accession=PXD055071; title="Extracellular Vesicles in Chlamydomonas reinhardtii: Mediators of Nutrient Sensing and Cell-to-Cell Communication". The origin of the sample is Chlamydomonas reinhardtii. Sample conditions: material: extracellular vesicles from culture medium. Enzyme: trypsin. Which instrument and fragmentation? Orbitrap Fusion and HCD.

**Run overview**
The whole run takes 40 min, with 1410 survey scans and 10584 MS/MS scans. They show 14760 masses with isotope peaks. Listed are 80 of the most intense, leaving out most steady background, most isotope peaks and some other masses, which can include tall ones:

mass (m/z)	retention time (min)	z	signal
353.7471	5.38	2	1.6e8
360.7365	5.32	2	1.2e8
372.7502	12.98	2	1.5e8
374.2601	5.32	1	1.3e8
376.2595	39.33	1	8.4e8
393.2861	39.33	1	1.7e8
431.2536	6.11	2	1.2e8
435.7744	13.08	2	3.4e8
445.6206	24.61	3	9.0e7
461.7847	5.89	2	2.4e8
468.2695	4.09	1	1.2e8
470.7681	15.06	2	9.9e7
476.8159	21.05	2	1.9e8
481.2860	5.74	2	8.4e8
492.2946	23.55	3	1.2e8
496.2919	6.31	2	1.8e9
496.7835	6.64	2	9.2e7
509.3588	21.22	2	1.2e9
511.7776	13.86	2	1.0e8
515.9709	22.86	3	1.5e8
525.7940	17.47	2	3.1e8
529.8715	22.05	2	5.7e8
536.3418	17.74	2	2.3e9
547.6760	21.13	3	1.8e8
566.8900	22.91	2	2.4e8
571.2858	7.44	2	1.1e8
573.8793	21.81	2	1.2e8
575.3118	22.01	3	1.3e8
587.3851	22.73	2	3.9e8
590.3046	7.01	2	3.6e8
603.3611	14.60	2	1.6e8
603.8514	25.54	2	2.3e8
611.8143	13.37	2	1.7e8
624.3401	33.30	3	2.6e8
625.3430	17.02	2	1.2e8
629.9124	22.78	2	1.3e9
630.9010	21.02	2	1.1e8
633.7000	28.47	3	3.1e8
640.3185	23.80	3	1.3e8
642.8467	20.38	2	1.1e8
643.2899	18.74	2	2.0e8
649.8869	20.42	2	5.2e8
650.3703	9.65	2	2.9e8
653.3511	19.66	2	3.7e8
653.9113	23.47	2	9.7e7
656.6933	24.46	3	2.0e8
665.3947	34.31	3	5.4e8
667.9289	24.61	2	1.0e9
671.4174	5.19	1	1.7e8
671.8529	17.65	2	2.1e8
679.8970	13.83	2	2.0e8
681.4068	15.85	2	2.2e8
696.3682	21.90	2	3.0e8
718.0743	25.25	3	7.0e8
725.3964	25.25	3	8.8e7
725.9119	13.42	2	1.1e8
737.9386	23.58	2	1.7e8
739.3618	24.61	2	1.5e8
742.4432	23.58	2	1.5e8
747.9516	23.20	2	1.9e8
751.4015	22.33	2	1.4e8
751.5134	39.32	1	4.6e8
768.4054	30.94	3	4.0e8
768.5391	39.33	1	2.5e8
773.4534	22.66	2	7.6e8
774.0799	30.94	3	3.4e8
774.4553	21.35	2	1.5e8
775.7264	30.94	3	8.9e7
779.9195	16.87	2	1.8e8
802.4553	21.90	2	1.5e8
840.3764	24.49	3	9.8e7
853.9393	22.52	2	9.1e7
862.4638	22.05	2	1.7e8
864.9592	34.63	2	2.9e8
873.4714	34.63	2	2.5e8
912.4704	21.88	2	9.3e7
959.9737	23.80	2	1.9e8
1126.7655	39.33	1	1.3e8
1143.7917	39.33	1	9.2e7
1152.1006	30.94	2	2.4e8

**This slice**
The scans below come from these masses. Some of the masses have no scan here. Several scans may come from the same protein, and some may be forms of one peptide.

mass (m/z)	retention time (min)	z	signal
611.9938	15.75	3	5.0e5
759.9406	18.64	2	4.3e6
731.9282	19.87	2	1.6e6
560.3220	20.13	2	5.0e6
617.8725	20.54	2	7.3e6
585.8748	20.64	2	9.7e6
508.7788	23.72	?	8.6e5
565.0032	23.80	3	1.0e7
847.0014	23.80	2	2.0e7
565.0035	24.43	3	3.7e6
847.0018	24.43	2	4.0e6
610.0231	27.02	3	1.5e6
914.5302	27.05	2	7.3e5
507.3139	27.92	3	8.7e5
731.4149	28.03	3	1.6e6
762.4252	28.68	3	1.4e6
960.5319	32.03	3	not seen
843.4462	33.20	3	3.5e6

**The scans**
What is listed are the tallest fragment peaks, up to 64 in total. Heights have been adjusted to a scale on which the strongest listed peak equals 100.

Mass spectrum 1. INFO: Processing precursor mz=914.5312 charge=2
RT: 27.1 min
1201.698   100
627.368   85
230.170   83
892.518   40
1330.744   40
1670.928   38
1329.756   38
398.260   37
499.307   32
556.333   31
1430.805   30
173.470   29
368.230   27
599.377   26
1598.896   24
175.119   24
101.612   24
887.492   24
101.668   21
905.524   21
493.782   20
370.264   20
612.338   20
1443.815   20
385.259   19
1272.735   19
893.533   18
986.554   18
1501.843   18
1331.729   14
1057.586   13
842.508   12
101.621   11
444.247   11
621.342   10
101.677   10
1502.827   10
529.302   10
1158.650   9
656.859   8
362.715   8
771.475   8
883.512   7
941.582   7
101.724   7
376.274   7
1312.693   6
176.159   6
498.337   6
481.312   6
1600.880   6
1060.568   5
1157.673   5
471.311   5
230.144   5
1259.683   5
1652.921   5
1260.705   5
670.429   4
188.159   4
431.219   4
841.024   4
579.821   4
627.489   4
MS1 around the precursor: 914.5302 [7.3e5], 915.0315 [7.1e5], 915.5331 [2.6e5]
Explained peaks: y1 +R (175.119); y3 +PI (385.259); y4 +L (498.337); y6 +TA (670.429); y7 +T (771.475); y8 +A (842.508); y9 +V (941.582); y11 +PY (1201.698); y12 +A (1272.735); y13 +G (1329.756); y14 +T (1430.805); y15 +A (1501.843); b2 +[TMT6plex]-PA (398.260); b3 +T (499.307); b4 +G (556.333); b5 +A (627.368); b7 +PY (887.492); b8 +V (986.554); b9 +A (1057.586); b10 +T (1158.650); b11 +T (1259.683); b12 +A (1330.744); b13 +L (1443.815); y3-NH3 (368.230); y4-NH3 (481.312); y13-NH3^2 (656.859); b12-H2O (1312.693); a2 (370.264); a3 (471.311); a5 (599.377); precursor-H2O^2 (905.524); cleaved tag (230.170)
Call: [TMT6plex]-PATGAPYVATTALPIR
Match probability: 99%
From: Uncharacterized protein (CHLRE_18g750047v5, A0A2K3CNK7)

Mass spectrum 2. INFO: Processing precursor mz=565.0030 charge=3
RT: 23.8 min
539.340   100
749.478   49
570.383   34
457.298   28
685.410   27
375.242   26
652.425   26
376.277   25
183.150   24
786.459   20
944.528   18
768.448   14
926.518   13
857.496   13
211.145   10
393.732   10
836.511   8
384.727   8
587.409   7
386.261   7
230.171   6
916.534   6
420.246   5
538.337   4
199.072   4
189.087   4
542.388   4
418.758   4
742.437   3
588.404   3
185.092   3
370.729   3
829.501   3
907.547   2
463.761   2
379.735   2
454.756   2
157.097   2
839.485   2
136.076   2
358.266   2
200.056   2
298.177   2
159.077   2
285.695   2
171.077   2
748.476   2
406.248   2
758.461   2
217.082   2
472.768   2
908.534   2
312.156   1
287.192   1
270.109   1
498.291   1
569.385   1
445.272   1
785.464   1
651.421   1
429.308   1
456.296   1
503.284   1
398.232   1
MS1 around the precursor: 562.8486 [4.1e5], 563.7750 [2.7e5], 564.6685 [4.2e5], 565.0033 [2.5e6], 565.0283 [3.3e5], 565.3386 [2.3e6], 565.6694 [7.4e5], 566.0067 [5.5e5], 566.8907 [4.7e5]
Explained peaks: y1 +K[TMT6plex] (376.277); y2 +Y (539.340); y3 +I (652.425); y4 +P (749.478); y4^2 (375.242); y5 +S (836.511); y5^2 (418.758); y6 +A (907.547); b1 +[TMT6plex]-G (287.192); b2 +V (386.261); b3 +A (457.298); b4 +L (570.383); b5 +N[Deamidated] (685.410); b6 +T (786.459); b7 +A (857.496); b8 +S (944.528); y6-H2O^2 (445.272); b6-H2O (768.448); b7-H2O (839.485); b8-H2O (926.518); a2 (358.266); a3 (429.308); a4 (542.388); a6 (758.461); a7 (829.501); a8 (916.534); internal SP-CO (157.097); internal AS (159.077); internal PI-CO (183.150); internal SP (185.092); internal N[Deamidated]T-CO (189.087); internal N[Deamidated]T-H2O (199.072); internal PI (211.145); internal N[Deamidated]T (217.082); internal SPI (298.177); imm. Y (136.076); cleaved tag (230.171)
Call: [TMT6plex]-GVALN[Deamidated]TASPIYK[TMT6plex]
Match probability: 99%
From: Uncharacterized protein (CHLRE_18g750047v5, A0A2K3CNK7)

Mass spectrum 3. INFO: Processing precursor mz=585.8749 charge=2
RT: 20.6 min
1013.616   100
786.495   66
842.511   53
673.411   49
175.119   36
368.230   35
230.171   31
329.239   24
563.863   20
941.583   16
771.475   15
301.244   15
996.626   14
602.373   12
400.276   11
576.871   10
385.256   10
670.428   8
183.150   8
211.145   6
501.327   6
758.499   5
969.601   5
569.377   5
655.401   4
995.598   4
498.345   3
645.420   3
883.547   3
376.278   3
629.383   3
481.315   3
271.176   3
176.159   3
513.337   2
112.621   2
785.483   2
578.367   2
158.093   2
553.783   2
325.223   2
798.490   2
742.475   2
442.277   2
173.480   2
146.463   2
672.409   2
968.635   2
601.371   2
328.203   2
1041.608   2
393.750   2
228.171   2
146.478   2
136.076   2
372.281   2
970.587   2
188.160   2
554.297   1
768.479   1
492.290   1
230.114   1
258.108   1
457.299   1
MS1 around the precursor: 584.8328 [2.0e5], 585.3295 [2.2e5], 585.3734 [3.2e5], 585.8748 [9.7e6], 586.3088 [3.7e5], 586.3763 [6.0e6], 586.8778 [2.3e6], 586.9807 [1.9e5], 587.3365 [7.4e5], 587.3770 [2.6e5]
Against scan 1, the neutral mass is about 657.31 Da lighter. Shared peaks include that scan's y1, y3, y4, y6, y7 and y8. Moved by the same mass: scan 1's b8 to 329.239 (b1 here), b9 to 400.276 (b2 here), b10 to 501.327 (b3 here), b11 to 602.373 (b4 here), b13 to 786.495 (b6 here).
Explained peaks: y1 +R (175.119); y3 +PI (385.256); y4 +L (498.345); y5 +A (569.377); y6 +T (670.428); y7 +T (771.475); y8 +A (842.511); b1 +[TMT6plex]-V (329.239); b2 +A (400.276); b3 +T (501.327); b4 +T (602.373); b5 +A (673.411); b6 +L (786.495); b7 +P (883.547); b8 +I (996.626); y1-NH3 (158.093); y2-NH3 (271.176); y3-NH3 (368.230); y4-NH3 (481.315); b5-H2O (655.401); b6-H2O (768.479); a1 (301.244); a2 (372.281); a5 (645.420); a6 (758.499); a8 (968.635); precursor-H2O^2 (576.871); internal LP-CO (183.150); internal LP (211.145); cleaved tag (230.171)
Call: [TMT6plex]-VATTALPIR
Match probability: 99%
From: Uncharacterized protein (CHLRE_18g750047v5, A0A2K3CNK7)

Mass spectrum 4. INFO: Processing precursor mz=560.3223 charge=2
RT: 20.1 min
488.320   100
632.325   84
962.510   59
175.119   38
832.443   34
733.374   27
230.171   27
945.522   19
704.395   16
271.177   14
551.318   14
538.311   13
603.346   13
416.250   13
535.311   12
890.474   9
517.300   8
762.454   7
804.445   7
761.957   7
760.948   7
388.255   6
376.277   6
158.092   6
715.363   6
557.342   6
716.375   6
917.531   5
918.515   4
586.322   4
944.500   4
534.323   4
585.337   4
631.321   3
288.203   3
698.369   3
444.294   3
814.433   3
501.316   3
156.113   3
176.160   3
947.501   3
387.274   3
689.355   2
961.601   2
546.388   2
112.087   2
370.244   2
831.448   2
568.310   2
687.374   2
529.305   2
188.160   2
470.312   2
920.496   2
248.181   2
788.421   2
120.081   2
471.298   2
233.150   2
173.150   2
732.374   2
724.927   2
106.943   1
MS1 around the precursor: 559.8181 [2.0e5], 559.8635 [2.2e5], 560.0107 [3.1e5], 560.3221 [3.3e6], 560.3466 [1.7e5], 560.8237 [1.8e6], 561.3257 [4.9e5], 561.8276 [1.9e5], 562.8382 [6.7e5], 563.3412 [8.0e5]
Explained peaks: y1 +R (175.119); y2 +L (288.203); y3 +V (387.274); y4 +T (488.320); y5 +N[Deamidated] (603.346); y6 +T (704.395); b1 +[TMT6plex]-W (416.250); b2 +T (517.300); b3 +N[Deamidated] (632.325); b4 +T (733.374); b5 +V (832.443); b6 +L (945.522); y1-NH3 (158.092); y2-NH3 (271.177); y3-NH3 (370.244); y4-H2O (470.312); y4-NH3 (471.298); y5-H2O (585.337); y5-NH3 (586.322); y6-NH3 (687.374); b4-H2O (715.363); b5-H2O (814.433); a1 (388.255); a5 (804.445); a6 (917.531); precursor-H2O^2 (551.318); imm. R-NH3 (112.087); cleaved tag (230.171)
Call: [TMT6plex]-WTN[Deamidated]TVLR
Match probability: 99%
From: Uncharacterized protein (CHLRE_18g750047v5, A0A2K3CNK7)

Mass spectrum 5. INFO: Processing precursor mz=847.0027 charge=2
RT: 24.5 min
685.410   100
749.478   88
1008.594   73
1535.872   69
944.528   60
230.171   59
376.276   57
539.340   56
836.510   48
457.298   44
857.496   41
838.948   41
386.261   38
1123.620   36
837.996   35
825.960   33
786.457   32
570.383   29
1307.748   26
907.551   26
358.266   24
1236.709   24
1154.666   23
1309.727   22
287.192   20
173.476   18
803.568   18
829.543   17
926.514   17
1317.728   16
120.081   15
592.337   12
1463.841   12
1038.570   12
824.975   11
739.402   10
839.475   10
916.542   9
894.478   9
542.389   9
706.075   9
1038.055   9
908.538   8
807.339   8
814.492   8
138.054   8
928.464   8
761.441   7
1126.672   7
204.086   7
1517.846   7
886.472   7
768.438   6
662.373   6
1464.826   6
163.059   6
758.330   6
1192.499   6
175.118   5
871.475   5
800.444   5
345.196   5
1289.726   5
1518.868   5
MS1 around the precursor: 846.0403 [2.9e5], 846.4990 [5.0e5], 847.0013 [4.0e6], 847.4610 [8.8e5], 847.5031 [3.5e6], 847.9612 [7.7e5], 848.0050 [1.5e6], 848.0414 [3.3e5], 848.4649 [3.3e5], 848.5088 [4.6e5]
The same neutral mass as scan 2, at another charge. Recurring here: that scan's b6, b7, b8, y1, y2, y4, y5 and y6.
Explained peaks: y1 +K[TMT6plex] (376.276); y2 +Y (539.340); y4 +PI (749.478); y5 +S (836.510); y6 +A (907.551); y7 +T (1008.594); y8 +N[Deamidated] (1123.620); y9 +L (1236.709); y10 +A (1307.748); b1 +[TMT6plex]-G (287.192); b2 +V (386.261); b3 +A (457.298); b4 +L (570.383); b5 +N[Deamidated] (685.410); b6 +T (786.457); b7 +A (857.496); b8 +S (944.528); b10 +PI (1154.666); b11 +Y (1317.728); y10-H2O (1289.726); b8-H2O (926.514); a2 (358.266); a4 (542.389); a10 (1126.672); precursor-H2O^2 (837.996); cleaved tag (230.171)
Call: [TMT6plex]-GVALN[Deamidated]TASPIYK[TMT6plex]
Match probability: 99%
From: Uncharacterized protein (CHLRE_18g750047v5, A0A2K3CNK7)

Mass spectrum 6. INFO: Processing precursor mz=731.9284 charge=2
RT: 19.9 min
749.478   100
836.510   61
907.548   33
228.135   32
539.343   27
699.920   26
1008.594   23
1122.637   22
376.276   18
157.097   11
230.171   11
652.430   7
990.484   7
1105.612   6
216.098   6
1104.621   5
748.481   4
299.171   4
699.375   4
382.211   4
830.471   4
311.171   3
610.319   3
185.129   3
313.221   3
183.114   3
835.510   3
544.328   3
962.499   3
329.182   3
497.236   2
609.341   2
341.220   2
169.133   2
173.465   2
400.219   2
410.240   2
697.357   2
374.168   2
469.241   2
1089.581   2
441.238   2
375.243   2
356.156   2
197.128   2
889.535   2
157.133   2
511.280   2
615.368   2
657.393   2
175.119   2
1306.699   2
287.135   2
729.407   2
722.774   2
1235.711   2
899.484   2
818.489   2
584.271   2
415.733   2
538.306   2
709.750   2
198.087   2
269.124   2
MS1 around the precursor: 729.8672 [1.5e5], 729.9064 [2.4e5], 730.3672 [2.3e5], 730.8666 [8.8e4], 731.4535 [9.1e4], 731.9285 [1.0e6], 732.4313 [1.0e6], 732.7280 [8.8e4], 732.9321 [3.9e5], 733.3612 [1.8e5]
Against scan 2, the neutral mass is about 230.14 Da lighter. Recurring here: that scan's y1, y2, y3, y4, y5 and y6.
Explained peaks: y1 +K[TMT6plex] (376.276); y2 +Y (539.343); y3 +I (652.430); y4 +P (749.478); y5 +S (836.510); y6 +A (907.548); y7 +T (1008.594); y8 +N (1122.637); y9 +L (1235.711); b2 +GV (157.097); b3 +A (228.135); b4 +L (341.220); y6-H2O (889.535); y8-H2O (1104.621); y8-NH3 (1105.612); b7-H2O (609.341); b7-NH3 (610.319); b8-NH3 (697.357); a4 (313.221); internal AL-CO (157.133); internal AL (185.129); internal NT-H2O (198.087); internal NT (216.098); internal NTA-H2O (269.124); internal NTA (287.135); internal ALN (299.171); internal LNT-H2O (311.171); internal LNT (329.182); internal NTAS (374.168); internal ALNT (400.219); cleaved tag (230.171)
Call: GVALNTASPIYK[TMT6plex]
Match probability: 99%
From: Uncharacterized protein (CHLRE_18g750047v5, A0A2K3CNK7)

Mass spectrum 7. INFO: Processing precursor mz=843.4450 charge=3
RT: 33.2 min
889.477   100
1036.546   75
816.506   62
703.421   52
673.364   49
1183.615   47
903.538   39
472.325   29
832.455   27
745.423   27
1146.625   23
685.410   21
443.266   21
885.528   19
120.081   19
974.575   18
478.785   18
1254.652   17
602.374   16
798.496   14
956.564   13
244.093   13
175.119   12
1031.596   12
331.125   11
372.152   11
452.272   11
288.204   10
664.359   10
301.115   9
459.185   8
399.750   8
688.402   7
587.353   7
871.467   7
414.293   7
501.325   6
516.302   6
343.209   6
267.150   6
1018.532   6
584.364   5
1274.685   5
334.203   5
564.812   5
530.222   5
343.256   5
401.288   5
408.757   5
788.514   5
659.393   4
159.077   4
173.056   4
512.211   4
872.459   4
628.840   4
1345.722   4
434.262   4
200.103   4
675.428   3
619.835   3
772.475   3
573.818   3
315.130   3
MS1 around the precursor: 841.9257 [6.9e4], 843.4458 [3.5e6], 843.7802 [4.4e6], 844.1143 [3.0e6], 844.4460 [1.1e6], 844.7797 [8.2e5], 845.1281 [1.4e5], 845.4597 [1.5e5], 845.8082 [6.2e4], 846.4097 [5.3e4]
Explained peaks: y1 +R (175.119); y2 +L (288.204); y3 +I (401.288); y4 +A (472.325); y5 +D (587.353); y6 +T (688.402); y7 +G (745.423); y8 +S (832.455); y9 +G (889.477); y10 +F (1036.546); y11 +F (1183.615); y12 +A (1254.652); b1 +[TMT6plex]-L (343.256); b2 +A (414.293); b3 +S (501.325); b4 +T (602.374); b5 +T (703.421); b6 +L (816.506); b7 +S (903.538); b8 +A (974.575); b9 +G (1031.596); b10 +D (1146.625); b11 +Q (1274.685); b12 +A (1345.722); y9-H2O (871.467); y10-H2O (1018.532); b4-H2O (584.364); b5-H2O (685.410); b6-H2O (798.496); b7-H2O (885.528); b8-H2O (956.564); a5 (675.428); a6 (788.514); internal AS (159.077); internal GD (173.056); internal QA (200.103); internal DQ (244.093); internal GDQ (301.115); internal DQA (315.130); internal SAGD (331.125); internal AGDQ (372.152); imm. F (120.081)
Call: [TMT6plex]-LASTTLSAGDQAFFGSGTDAILR
Match probability: 99%
From: Uncharacterized protein (CHLRE_18g750047v5, A0A2K3CNK7)

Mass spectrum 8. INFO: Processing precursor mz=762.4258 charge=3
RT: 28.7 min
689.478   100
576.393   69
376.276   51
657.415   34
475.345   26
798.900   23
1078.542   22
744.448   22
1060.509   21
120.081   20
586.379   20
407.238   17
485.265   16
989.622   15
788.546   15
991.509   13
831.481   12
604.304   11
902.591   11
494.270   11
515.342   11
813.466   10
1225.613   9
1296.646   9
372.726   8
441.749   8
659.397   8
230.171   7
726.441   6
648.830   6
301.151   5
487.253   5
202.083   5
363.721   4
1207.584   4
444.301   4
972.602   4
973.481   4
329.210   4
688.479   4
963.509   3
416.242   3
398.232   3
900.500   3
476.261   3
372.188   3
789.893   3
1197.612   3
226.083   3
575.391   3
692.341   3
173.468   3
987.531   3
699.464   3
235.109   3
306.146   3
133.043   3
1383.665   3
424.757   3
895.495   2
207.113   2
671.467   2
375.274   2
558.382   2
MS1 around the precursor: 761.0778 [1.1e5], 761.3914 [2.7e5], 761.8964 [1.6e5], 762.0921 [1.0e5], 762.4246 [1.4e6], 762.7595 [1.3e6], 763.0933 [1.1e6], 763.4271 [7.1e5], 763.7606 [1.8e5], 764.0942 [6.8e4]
Explained peaks: y1 +K[TMT6plex] (376.276); y2 +V (475.345); y3 +T (576.393); y4 +I (689.478); y5 +V (788.546); y6 +N (902.591); y7 +S (989.622); b2 +[TMT6plex]-TL (444.301); b3 +A (515.342); b4 +A (586.379); b5 +A (657.415); b6 +S (744.448); b7 +S (831.481); b8 +C[Carbamidomethyl] (991.509); b9 +S (1078.542); b10 +F (1225.613); b11 +A (1296.646); y3-H2O (558.382); y4-H2O (671.467); y7-NH3 (972.602); b6-H2O (726.441); b7-H2O (813.466); a8 (963.509); a10 (1197.612); internal SN (202.083); internal SF-CO (207.113); internal SF (235.109); internal SNV (301.151); internal SFA (306.146); internal ASNV (372.188); imm. F (120.081); imm. C(cam) (133.043); cleaved tag (230.171)
Call: [TMT6plex]-TLAAASSC[Carbamidomethyl]SFASNVITVK[TMT6plex]
Match probability: 99%
From: Uncharacterized protein (CHLRE_18g750047v5, A0A2K3CNK7)

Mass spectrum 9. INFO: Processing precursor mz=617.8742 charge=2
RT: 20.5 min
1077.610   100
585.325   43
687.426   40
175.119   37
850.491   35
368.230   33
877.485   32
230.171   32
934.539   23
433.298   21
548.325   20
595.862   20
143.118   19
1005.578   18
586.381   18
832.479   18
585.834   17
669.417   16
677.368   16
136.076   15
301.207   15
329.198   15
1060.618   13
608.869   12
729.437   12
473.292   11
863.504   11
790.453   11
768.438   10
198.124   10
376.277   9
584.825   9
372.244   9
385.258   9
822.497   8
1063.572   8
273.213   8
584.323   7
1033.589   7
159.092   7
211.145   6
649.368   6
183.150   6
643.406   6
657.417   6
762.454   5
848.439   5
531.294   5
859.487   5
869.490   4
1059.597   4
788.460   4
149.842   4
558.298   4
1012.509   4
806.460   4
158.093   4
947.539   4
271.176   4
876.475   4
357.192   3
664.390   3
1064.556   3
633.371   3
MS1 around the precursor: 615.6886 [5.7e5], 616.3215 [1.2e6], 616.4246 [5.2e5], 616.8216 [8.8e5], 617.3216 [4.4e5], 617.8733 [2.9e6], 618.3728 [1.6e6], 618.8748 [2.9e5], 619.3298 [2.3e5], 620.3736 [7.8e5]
Explained peaks: y1 +R (175.119); y3 +PL (385.258); y4 +Y (548.325); y5 +T (649.368); y6 +L (762.454); y7 +T (863.504); y8 +A (934.539); b1 +[TMT6plex]-A (301.207); b2 +A (372.244); b3 +T (473.292); b4 +L (586.381); b5 +T (687.426); b6 +Y (850.491); b7 +P (947.539); b8 +L (1060.618); y1-NH3 (158.093); y2-NH3 (271.176); y3-NH3 (368.230); y4-NH3 (531.294); b5-H2O (669.417); b6-H2O (832.479); a1 (273.213); a6 (822.497); precursor-H2O^2 (608.869); internal PL-CO (183.150); internal PL (211.145); imm. Y (136.076); cleaved tag (230.171)
Call: [TMT6plex]-AATLTYPLR
Match probability: 99%
From: Uncharacterized protein (CHLRE_18g750047v5, A0A2K3CNK7)

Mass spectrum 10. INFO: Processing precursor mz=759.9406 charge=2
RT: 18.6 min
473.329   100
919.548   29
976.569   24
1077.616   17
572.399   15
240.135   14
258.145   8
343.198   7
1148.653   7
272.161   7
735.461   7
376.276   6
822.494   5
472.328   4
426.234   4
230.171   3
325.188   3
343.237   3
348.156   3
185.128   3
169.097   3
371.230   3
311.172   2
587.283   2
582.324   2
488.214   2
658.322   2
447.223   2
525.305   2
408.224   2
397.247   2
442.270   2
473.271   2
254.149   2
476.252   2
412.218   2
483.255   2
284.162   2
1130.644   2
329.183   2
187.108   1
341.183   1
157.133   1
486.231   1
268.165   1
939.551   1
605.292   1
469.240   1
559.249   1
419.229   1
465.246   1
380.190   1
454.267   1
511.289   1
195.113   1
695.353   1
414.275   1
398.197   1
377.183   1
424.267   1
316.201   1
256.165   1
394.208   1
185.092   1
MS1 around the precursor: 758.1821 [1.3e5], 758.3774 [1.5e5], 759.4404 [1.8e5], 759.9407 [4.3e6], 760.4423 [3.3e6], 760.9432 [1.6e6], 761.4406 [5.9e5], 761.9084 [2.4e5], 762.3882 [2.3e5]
Explained peaks: y1 +K[TMT6plex] (376.276); y2 +P (473.329); y3 +V (572.399); y4 +Y (735.461); y5 +S (822.494); y6 +P (919.548); y7 +G (976.569); y8 +T (1077.616); y9 +A (1148.653); b2 +VS (187.108); b3 +A (258.145); b4 +L (371.230); b5 +A (442.270); y9-H2O (1130.644); b2-H2O (169.097); b3-H2O (240.135); b6-H2O (525.305); b7-H2O (582.324); a4 (343.237); a5 (414.275); internal AL-CO (157.133); internal PS (185.092); internal AL (185.128); internal SAL-H2O (254.149); internal ALA (256.165); internal SAL (272.161); internal SALA (343.198); internal PSY (348.156); internal PSYV (447.223); cleaved tag (230.171)
Call: VSALATGPSYVPK[TMT6plex]
Match probability: 99%
From: Uncharacterized protein (CHLRE_18g750047v5, A0A2K3CNK7)

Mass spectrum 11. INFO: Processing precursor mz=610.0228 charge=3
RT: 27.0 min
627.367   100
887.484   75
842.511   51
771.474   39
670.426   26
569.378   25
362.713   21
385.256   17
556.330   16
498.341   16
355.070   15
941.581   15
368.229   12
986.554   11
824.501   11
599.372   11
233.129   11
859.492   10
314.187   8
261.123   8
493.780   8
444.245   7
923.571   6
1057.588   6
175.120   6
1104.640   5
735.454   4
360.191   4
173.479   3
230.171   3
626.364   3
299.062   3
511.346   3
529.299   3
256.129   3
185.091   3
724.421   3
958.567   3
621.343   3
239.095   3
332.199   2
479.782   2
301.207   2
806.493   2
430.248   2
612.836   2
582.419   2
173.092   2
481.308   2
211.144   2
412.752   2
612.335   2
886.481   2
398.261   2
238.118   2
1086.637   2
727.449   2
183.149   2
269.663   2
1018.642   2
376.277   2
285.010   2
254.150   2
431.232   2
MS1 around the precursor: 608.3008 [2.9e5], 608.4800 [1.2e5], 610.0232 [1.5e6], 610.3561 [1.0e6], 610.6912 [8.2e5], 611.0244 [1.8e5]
The same neutral mass as scan 1, in a different charge state and at about the same time. The peaks in common include that scan's b9, y1, y3, y4, y6, y7, y8 and y9.
Explained peaks: y1 +R (175.120); y3 +PI (385.256); y4 +L (498.341); y5 +A (569.378); y6 +T (670.426); y7 +T (771.474); y8 +A (842.511); y9 +V (941.581); y10 +Y (1104.640); b2 +[TMT6plex]-PA (398.261); b4 +TG (556.330); b5 +A (627.367); b6 +P (724.421); b7 +Y (887.484); b8 +V (986.554); b9 +A (1057.588); y3-NH3 (368.229); y8-H2O (824.501); y8-H2O^2 (412.752); y9-H2O (923.571); y10-H2O (1086.637); a5 (599.372); a7 (859.492); internal AT (173.092); internal LP-CO (183.149); internal LP (211.144); internal PY-CO (233.129); internal PY (261.123); internal PYV (360.191); internal APYV (431.232); cleaved tag (230.171)
Call: [TMT6plex]-PATGAPYVATTALPIR
Match probability: 99%
From: Uncharacterized protein (CHLRE_18g750047v5, A0A2K3CNK7)

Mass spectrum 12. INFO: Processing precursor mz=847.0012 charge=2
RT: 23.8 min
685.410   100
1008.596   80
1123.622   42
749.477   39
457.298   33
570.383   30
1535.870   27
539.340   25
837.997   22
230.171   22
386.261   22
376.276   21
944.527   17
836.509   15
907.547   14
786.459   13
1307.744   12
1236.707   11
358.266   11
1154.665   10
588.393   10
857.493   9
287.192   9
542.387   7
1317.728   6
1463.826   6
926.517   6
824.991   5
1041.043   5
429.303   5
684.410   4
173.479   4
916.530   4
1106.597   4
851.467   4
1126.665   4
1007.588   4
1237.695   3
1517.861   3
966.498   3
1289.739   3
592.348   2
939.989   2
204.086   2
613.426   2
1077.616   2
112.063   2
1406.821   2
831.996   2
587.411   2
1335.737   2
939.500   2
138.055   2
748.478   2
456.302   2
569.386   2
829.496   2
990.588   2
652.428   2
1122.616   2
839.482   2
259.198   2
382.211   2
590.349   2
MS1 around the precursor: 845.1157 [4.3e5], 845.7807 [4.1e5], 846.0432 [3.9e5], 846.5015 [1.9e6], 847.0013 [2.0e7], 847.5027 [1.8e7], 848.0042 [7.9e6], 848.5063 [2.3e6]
The same neutral mass as scan 2, in a different charge state and at about the same time. The peaks in common include that scan's b7, b8, y1, y2, y3, y4, y5 and y6.
Explained peaks: y1 +K[TMT6plex] (376.276); y2 +Y (539.340); y3 +I (652.428); y4 +P (749.477); y5 +S (836.509); y6 +A (907.547); y7 +T (1008.596); y8 +N[Deamidated] (1123.622); y9 +L (1236.707); y10 +A (1307.744); y11 +V (1406.821); b1 +[TMT6plex]-G (287.192); b2 +V (386.261); b3 +A (457.298); b4 +L (570.383); b5 +N[Deamidated] (685.410); b6 +T (786.459); b7 +A (857.493); b8 +S (944.527); b10 +PI (1154.665); b11 +Y (1317.728); y7-H2O (990.588); y8-NH3 (1106.597); y10-H2O (1289.739); b7-H2O (839.482); b8-H2O (926.517); a1 (259.198); a2 (358.266); a3 (429.303); a4 (542.387); a7 (829.496); a8 (916.530); a10 (1126.665); precursor-H2O^2 (837.997); cleaved tag (230.171)
Call: [TMT6plex]-GVALN[Deamidated]TASPIYK[TMT6plex]
Match probability: 99%
From: Uncharacterized protein (CHLRE_18g750047v5, A0A2K3CNK7)

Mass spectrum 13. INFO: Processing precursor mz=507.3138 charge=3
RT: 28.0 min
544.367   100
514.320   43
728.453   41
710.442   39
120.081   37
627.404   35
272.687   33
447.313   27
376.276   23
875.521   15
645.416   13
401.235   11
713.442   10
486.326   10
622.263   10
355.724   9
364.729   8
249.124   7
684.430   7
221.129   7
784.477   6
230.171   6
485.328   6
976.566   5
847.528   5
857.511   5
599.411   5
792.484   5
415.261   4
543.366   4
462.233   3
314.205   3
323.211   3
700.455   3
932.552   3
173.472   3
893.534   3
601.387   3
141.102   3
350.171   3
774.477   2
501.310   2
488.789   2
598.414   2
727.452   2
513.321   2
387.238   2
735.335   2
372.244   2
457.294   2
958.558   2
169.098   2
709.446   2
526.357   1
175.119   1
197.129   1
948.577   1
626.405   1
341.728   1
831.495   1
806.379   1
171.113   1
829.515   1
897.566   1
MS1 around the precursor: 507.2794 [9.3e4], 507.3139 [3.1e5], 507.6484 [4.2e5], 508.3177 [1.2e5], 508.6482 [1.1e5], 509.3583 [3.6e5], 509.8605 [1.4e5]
Explained peaks: y1 +K[TMT6plex] (376.276); y2 +A (447.313); y3 +P (544.367); y3^2 (272.687); y4 +T (645.416); y4^2 (323.211); y5 +F (792.484); y6 +T (893.534); b2 +[TMT6plex]-GN (401.235); b3 +L (514.320); b4 +L (627.404); b5 +T (728.453); b6 +F (875.521); b7 +T (976.566); y3-H2O (526.357); y4-H2O^2 (314.205); y5-H2O (774.477); b5-H2O (710.442); b6-H2O (857.511); b7-H2O (958.558); a3 (486.326); a4 (599.411); a5 (700.455); a6 (847.528); a7 (948.577); precursor-H2O^3 (501.310); internal PA-CO (141.102); internal PA (169.098); internal TF-CO (221.129); internal TF (249.124); internal TFT (350.171); imm. F (120.081); cleaved tag (230.171)
Call: [TMT6plex]-GNLLTFTPAK[TMT6plex]
Match probability: 99%
From: Uncharacterized protein (CHLRE_18g750047v5, A0A2K3CNK7)

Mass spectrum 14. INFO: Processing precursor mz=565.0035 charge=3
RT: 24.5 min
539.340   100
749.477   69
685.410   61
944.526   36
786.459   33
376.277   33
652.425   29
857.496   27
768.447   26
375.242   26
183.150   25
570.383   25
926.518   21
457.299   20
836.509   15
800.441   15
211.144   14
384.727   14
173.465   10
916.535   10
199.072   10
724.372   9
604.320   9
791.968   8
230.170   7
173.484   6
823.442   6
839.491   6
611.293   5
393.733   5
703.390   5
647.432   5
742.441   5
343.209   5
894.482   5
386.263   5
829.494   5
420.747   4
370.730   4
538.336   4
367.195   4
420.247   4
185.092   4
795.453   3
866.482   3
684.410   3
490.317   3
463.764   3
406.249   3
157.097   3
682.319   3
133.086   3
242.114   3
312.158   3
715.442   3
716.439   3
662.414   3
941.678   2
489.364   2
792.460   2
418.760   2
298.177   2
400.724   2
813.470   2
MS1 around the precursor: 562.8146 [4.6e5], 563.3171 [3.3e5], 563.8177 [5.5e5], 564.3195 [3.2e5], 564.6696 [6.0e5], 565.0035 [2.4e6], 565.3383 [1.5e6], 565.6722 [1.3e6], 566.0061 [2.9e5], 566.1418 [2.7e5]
The same neutral mass as scan 12, in a different charge state. Recurring here: that scan's b6, b7, b8, y1, y2, y3, y4 and y5.
Explained peaks: y1 +K[TMT6plex] (376.277); y2 +Y (539.340); y3 +I (652.425); y4 +P (749.477); y4^2 (375.242); y5 +S (836.509); y5^2 (418.760); b2 +[TMT6plex]-GV (386.263); b3 +A (457.299); b4 +L (570.383); b5 +N[Deamidated] (685.410); b6 +T (786.459); b7 +A (857.496); b8 +S (944.526); b6-H2O (768.447); b7-H2O (839.491); b8-H2O (926.518); a8 (916.535); internal SP-CO (157.097); internal PI-CO (183.150); internal SP (185.092); internal PI (211.144); internal SPI (298.177); cleaved tag (230.170)
Call: [TMT6plex]-GVALN[Deamidated]TASPIYK[TMT6plex]
Match probability: 99%
From: Uncharacterized protein (CHLRE_18g750047v5, A0A2K3CNK7)

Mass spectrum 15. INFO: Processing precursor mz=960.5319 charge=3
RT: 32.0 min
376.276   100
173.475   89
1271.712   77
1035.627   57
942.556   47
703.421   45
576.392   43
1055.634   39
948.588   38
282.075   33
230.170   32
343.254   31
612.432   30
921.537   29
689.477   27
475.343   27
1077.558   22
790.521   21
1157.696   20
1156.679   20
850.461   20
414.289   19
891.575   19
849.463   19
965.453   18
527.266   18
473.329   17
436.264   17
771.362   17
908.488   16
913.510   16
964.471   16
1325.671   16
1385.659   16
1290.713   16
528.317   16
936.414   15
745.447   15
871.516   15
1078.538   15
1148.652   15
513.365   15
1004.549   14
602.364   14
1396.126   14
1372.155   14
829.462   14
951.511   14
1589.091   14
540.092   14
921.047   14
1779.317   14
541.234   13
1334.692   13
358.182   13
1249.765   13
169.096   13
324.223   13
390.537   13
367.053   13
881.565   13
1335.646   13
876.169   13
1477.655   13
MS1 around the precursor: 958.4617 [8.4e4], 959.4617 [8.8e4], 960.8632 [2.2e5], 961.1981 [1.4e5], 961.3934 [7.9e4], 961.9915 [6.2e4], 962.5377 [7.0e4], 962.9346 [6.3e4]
Explained peaks: y1 +K[TMT6plex] (376.276); y2 +V (475.343); y3 +T (576.392); y4 +L (689.477); y5 +T (790.521); y6 +T (891.575); y7 +G (948.588); y8 +S (1035.627); y10 +TL (1249.765); y17^2 (1004.549); b4 (602.364); b5 +T (703.421); b7 +PA (871.516); b8 +A (942.556); b9 +L (1055.634); b10 +T (1156.679); b11 +D (1271.712); internal PA (169.096); cleaved tag (230.170)
Call: [TMT6plex]-TLASTPAALTDPTC[Carbamidomethyl]TLSGTTLTVK[TMT6plex] picked at isotope +1
Match probability: 98%
From: Uncharacterized protein (CHLRE_18g750047v5, A0A2K3CNK7)

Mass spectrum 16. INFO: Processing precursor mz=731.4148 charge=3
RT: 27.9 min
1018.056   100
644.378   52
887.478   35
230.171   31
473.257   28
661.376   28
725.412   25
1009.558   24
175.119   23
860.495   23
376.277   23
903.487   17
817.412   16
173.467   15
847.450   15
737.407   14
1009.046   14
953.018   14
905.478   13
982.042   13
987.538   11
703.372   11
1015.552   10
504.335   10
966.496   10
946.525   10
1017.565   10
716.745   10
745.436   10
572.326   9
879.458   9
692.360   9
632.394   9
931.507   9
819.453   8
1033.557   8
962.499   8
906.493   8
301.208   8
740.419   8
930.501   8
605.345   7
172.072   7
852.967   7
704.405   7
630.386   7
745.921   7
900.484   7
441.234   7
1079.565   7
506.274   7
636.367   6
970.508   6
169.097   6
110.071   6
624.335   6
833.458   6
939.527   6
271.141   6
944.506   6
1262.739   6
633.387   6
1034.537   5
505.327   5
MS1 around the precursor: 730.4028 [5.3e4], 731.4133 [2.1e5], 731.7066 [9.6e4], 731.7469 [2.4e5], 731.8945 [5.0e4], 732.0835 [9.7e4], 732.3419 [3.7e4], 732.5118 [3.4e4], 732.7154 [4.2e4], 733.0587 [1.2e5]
Explained peaks: y1 +R (175.119); y7 (905.478); y8 +K[TMT6plex] (1262.739); y10^2 +NI (745.436); y12^2 +VM (860.495); y14^2 +GD (946.525); b1 +[TMT6plex]-A (301.208); b3 +GD (473.257); b4 +V (572.326); b5 +M (703.372); b6 +N (817.412); b7 +I (930.501); b8^2 +K[TMT6plex] (644.378); b11^2 +W[Oxidation]TN (852.967); b12^2 +T (903.487); b13^2 +V (953.018); b14^2 +L (1009.558); y7-H2O (887.478); b13-NH3^2 (944.506); precursor-H2O^3 (725.412); cleaved tag (230.171); b7+i (931.507)
Call: [TMT6plex]-AGDVMNIK[TMT6plex]W[Oxidation]TNTVLR
Match probability: 95%
From: Uncharacterized protein (CHLRE_18g750047v5, A0A2K3CNK7)

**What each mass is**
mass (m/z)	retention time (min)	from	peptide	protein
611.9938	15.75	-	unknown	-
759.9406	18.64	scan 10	VSALATGPSYVPK[TMT6plex]	Uncharacterized protein (A0A2K3CNK7)
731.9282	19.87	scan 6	GVALNTASPIYK[TMT6plex]	Uncharacterized protein (A0A2K3CNK7)
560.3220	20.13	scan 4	[TMT6plex]-WTN[Deamidated]TVLR	Uncharacterized protein (A0A2K3CNK7)
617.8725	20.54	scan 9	[TMT6plex]-AATLTYPLR	Uncharacterized protein (A0A2K3CNK7)
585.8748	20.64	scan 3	[TMT6plex]-VATTALPIR	Uncharacterized protein (A0A2K3CNK7)
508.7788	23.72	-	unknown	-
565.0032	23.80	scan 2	[TMT6plex]-GVALN[Deamidated]TASPIYK[TMT6plex]	Uncharacterized protein (A0A2K3CNK7)
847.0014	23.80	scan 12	[TMT6plex]-GVALN[Deamidated]TASPIYK[TMT6plex]	Uncharacterized protein (A0A2K3CNK7)
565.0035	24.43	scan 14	[TMT6plex]-GVALN[Deamidated]TASPIYK[TMT6plex]	Uncharacterized protein (A0A2K3CNK7)
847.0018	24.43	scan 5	[TMT6plex]-GVALN[Deamidated]TASPIYK[TMT6plex]	Uncharacterized protein (A0A2K3CNK7)
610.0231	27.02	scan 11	[TMT6plex]-PATGAPYVATTALPIR	Uncharacterized protein (A0A2K3CNK7)
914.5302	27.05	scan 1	[TMT6plex]-PATGAPYVATTALPIR	Uncharacterized protein (A0A2K3CNK7)
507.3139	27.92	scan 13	[TMT6plex]-GNLLTFTPAK[TMT6plex]	Uncharacterized protein (A0A2K3CNK7)
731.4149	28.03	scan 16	[TMT6plex]-AGDVMNIK[TMT6plex]W[Oxidation]TNTVLR	Uncharacterized protein (A0A2K3CNK7)
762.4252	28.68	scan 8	[TMT6plex]-TLAAASSC[Carbamidomethyl]SFASNVITVK[TMT6plex]	Uncharacterized protein (A0A2K3CNK7)
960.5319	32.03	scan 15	[TMT6plex]-TLASTPAALTDPTC[Carbamidomethyl]TLSGTTLTVK[TMT6plex] picked at isotope +1	Uncharacterized protein (A0A2K3CNK7)
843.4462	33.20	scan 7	[TMT6plex]-LASTTLSAGDQAFFGSGTDAILR	Uncharacterized protein (A0A2K3CNK7)

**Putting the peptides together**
- Scans 1, 2, 3, 4, 5, 6, 7, 8, 9, 10, 11, 12, 13, 14, 15 and 16: 11 peptides of Uncharacterized protein (CHLRE_18g750047v5, A0A2K3CNK7). These scans cover residues 3042-3088, 3155-3182, 3205-3213, 3562-3577, 3754-3780 and 3890-3902 of its 4534 residues.